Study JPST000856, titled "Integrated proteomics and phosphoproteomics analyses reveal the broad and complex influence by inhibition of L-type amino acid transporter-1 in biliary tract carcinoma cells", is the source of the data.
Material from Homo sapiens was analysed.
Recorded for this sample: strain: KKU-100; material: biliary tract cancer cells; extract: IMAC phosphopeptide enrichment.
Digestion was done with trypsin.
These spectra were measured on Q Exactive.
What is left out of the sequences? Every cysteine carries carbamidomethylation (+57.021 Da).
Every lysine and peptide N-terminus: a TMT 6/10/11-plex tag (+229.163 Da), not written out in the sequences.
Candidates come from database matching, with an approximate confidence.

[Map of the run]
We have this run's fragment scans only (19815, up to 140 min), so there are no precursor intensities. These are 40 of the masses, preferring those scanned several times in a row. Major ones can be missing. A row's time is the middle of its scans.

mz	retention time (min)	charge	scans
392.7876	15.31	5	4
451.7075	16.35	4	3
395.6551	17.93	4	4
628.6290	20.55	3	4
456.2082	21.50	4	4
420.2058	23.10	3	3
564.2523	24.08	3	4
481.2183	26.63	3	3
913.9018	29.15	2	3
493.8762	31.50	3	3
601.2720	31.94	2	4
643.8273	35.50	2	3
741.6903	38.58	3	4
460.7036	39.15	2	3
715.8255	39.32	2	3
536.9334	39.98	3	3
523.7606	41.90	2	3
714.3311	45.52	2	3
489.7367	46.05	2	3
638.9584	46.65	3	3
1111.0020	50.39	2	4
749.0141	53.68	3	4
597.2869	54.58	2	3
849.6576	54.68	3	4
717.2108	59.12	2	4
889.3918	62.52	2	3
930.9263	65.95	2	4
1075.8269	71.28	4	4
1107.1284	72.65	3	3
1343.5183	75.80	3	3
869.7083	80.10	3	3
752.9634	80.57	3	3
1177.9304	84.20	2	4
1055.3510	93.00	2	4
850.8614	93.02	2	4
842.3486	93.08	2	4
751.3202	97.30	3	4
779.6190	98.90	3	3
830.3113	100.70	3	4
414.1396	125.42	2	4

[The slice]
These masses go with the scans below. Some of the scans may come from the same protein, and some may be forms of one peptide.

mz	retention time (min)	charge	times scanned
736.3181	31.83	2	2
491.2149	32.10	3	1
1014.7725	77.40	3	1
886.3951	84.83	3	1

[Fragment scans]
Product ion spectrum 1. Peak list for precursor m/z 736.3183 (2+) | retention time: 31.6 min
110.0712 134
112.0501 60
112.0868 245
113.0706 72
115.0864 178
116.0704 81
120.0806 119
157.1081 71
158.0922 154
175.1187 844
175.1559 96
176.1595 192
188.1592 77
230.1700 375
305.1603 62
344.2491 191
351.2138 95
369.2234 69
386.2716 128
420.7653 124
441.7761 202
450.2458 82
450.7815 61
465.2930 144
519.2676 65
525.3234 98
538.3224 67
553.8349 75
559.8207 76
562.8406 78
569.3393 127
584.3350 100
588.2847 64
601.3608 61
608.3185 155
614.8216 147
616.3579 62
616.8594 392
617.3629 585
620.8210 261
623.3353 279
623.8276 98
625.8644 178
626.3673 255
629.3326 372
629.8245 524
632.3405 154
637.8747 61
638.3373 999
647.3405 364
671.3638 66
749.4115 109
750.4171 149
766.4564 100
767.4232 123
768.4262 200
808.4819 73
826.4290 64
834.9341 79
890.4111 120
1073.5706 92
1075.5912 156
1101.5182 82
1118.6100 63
Fragment annotation:
y1: 175.1187
y3: 450.2458
b1: 386.2716
b3: 601.3608
y1-18: 157.1081
y1-17: 158.0922
y2-17: 305.1603
y4-98: 519.2676
b3-17: 584.3350
b4-17: 671.3638
Imm-R-17: 112.0868
Imm-F: 120.0806
cleaved tag: 230.1700
Ranking:
1. RSQSS[+79.9663]S[+79.9663]QFR (fairly high, 90%)
2. RSQS[+79.9663]SS[+79.9663]QFR (very low, 5%)
Localization is not certain.
Protein: Serine/threonine-protein phosphatase 2A 56 kDa regulatory subunit epsilon isoform (PPP2R5E, Q16537)

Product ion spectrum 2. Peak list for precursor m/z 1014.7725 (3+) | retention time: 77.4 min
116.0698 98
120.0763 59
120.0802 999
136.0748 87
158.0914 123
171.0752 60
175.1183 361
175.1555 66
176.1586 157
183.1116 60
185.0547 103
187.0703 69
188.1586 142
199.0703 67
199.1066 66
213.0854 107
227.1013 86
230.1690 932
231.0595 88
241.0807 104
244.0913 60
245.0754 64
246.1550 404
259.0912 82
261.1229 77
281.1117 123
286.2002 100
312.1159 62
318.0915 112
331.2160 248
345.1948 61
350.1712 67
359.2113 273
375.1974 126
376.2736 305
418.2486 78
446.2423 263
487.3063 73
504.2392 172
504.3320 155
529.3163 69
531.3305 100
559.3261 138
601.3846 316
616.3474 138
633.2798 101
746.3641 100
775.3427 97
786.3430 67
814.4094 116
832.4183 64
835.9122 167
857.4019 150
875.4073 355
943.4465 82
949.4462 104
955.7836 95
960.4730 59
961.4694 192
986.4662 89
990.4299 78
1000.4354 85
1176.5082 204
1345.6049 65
Fragment annotation:
y1: 175.1183
y2: 246.1550
y3: 375.1974
y4: 504.2392
y5: 633.2798
y6: 746.3641
y7: 875.4073
y8: 990.4299
y9: 1176.5082
b1: 359.2113
b2: 446.2423
b3: 559.3261
b4: 616.3474
y1-17: 158.0914
y7-18: 857.4019
b6-98: 814.4094
b7-98: 943.4465
a1: 331.2160
a2: 418.2486
a3: 531.3305
cleaved tag: 230.1690
Ranking:
1. ESLGS[+79.9663]EEES[+79.9663]GKDWDELEEEAR (high, 99%)
Protein: FACT complex subunit SPT16 (SUPT16H, Q9Y5B9)

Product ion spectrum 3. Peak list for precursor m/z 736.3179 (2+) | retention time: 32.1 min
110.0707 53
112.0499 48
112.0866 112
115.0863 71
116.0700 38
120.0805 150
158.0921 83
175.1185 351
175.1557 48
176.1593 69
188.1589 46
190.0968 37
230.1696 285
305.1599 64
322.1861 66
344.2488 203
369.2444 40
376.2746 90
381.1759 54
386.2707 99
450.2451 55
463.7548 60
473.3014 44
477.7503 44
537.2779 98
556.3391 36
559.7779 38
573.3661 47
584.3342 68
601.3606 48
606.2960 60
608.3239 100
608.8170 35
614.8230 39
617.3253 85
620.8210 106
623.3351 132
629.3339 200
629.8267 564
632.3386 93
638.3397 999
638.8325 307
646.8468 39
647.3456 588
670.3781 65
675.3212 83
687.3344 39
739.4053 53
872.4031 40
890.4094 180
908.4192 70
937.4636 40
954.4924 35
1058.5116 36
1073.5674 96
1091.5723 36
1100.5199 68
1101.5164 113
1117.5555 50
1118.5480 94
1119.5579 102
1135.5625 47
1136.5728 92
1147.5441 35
Same precursor as scan 1. A modification may sit on another residue here, which would move the fragments between the two sites. Shared peaks include that scan's b1, b3, y1 and y3.
Fragment annotation:
y1: 175.1185
y2: 322.1861
y3: 450.2451
y4: 537.2779
b1: 386.2707
b2: 473.3014
b3: 601.3606
y1-17: 158.0921
y2-17: 305.1599
y5-98: 606.2960
b3-17: 584.3342
b4-98: 670.3781
a3: 573.3661
prec-98^2+: 687.3344
Imm-R-17: 112.0866
Imm-F: 120.0805
cleaved tag: 230.1696
Ranking:
1. RSQS[+79.9663]S[+79.9663]SQFR (fairly high, 90%)
2. RSQS[+79.9663]SS[+79.9663]QFR (very low, 5%)
Localization is not certain.
Protein: Serine/threonine-protein phosphatase 2A 56 kDa regulatory subunit epsilon isoform (PPP2R5E, Q16537)

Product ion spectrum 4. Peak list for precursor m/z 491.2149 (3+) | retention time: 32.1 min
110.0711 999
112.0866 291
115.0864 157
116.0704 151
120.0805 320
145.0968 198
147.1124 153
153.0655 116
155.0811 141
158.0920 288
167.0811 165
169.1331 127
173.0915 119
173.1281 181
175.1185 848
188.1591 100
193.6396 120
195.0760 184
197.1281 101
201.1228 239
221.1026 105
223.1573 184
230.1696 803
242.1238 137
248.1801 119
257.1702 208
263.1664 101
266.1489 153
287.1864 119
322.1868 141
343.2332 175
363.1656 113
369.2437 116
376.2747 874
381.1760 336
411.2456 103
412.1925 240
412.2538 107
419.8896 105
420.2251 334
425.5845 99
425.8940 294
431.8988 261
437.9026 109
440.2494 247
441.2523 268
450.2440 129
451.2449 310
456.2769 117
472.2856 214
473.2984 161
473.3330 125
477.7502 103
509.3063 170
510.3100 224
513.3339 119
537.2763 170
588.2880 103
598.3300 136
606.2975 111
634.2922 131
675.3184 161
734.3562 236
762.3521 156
Same neutral mass as scan 3, in a different charge state and at about the same time. Shared peaks include that scan's b2, y1, y2, y3 and y4.
Fragment annotation:
y1: 175.1185
y2: 322.1868
y3: 450.2440
y4: 537.2763
b1^2+: 193.6396
b2: 473.2984
y1-17: 158.0920
y5-98: 606.2975
b2-17: 456.2769
Imm-R-17: 112.0866
Imm-F: 120.0805
cleaved tag: 230.1696
Ranking:
1. RSQS[+79.9663]S[+79.9663]SQFR (fairly high, 90%)
2. RSQS[+79.9663]SS[+79.9663]QFR (very low, 5%)
Localization is not certain.
Protein: Serine/threonine-protein phosphatase 2A 56 kDa regulatory subunit epsilon isoform (PPP2R5E, Q16537)

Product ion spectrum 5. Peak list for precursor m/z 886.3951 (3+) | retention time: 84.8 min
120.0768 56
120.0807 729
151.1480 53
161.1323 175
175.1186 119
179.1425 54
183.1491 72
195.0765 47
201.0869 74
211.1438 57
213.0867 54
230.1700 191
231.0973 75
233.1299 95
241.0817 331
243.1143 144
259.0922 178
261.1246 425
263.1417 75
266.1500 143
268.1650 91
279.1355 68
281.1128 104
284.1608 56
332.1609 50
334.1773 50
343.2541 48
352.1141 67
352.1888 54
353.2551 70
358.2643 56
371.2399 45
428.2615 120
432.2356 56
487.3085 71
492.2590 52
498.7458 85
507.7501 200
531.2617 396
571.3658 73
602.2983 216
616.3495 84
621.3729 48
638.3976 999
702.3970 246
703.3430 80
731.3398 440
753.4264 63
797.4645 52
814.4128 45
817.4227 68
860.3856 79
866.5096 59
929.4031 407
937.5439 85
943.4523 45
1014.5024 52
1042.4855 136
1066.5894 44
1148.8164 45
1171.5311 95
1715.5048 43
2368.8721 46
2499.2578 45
Fragment annotation:
y1: 175.1186
y4: 492.2590
y6: 702.3970
y7: 817.4227
b3: 531.2617
b4: 602.2983
b5: 731.3398
b6: 860.3856
y3-64: 371.2399
y4-64: 428.2615
y6-64: 638.3976
y7-64: 753.4264
y8-64: 866.5096
y9-64: 937.5439
y10-64: 1066.5894
b7-98: 929.4031
b8-98: 1042.4855
b9-98: 1171.5311
a5: 703.3430
PLG internal: 268.1650
cleaved tag: 230.1700
Ranking:
1. GEDAEES[+79.9663]LEEEEALDPLGIM[+15.9949]R (high, 99%)
Protein: HCLS1-binding protein 3 (HS1BP3, Q53T59)

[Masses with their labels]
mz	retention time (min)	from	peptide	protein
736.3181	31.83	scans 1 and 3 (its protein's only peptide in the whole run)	RSQS[+79.9663]S[+79.9663]SQFR (site uncertain)	PPP2R5E (rests on one peptide)
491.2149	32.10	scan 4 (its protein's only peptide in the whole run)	RSQS[+79.9663]S[+79.9663]SQFR (site uncertain)	PPP2R5E (rests on one peptide)
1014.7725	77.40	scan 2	ESLGS[+79.9663]EEES[+79.9663]GKDWDELEEEAR	SUPT16H
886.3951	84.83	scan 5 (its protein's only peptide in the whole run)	GEDAEES[+79.9663]LEEEEALDPLGIM[+15.9949]R	HS1BP3 (rests on one peptide)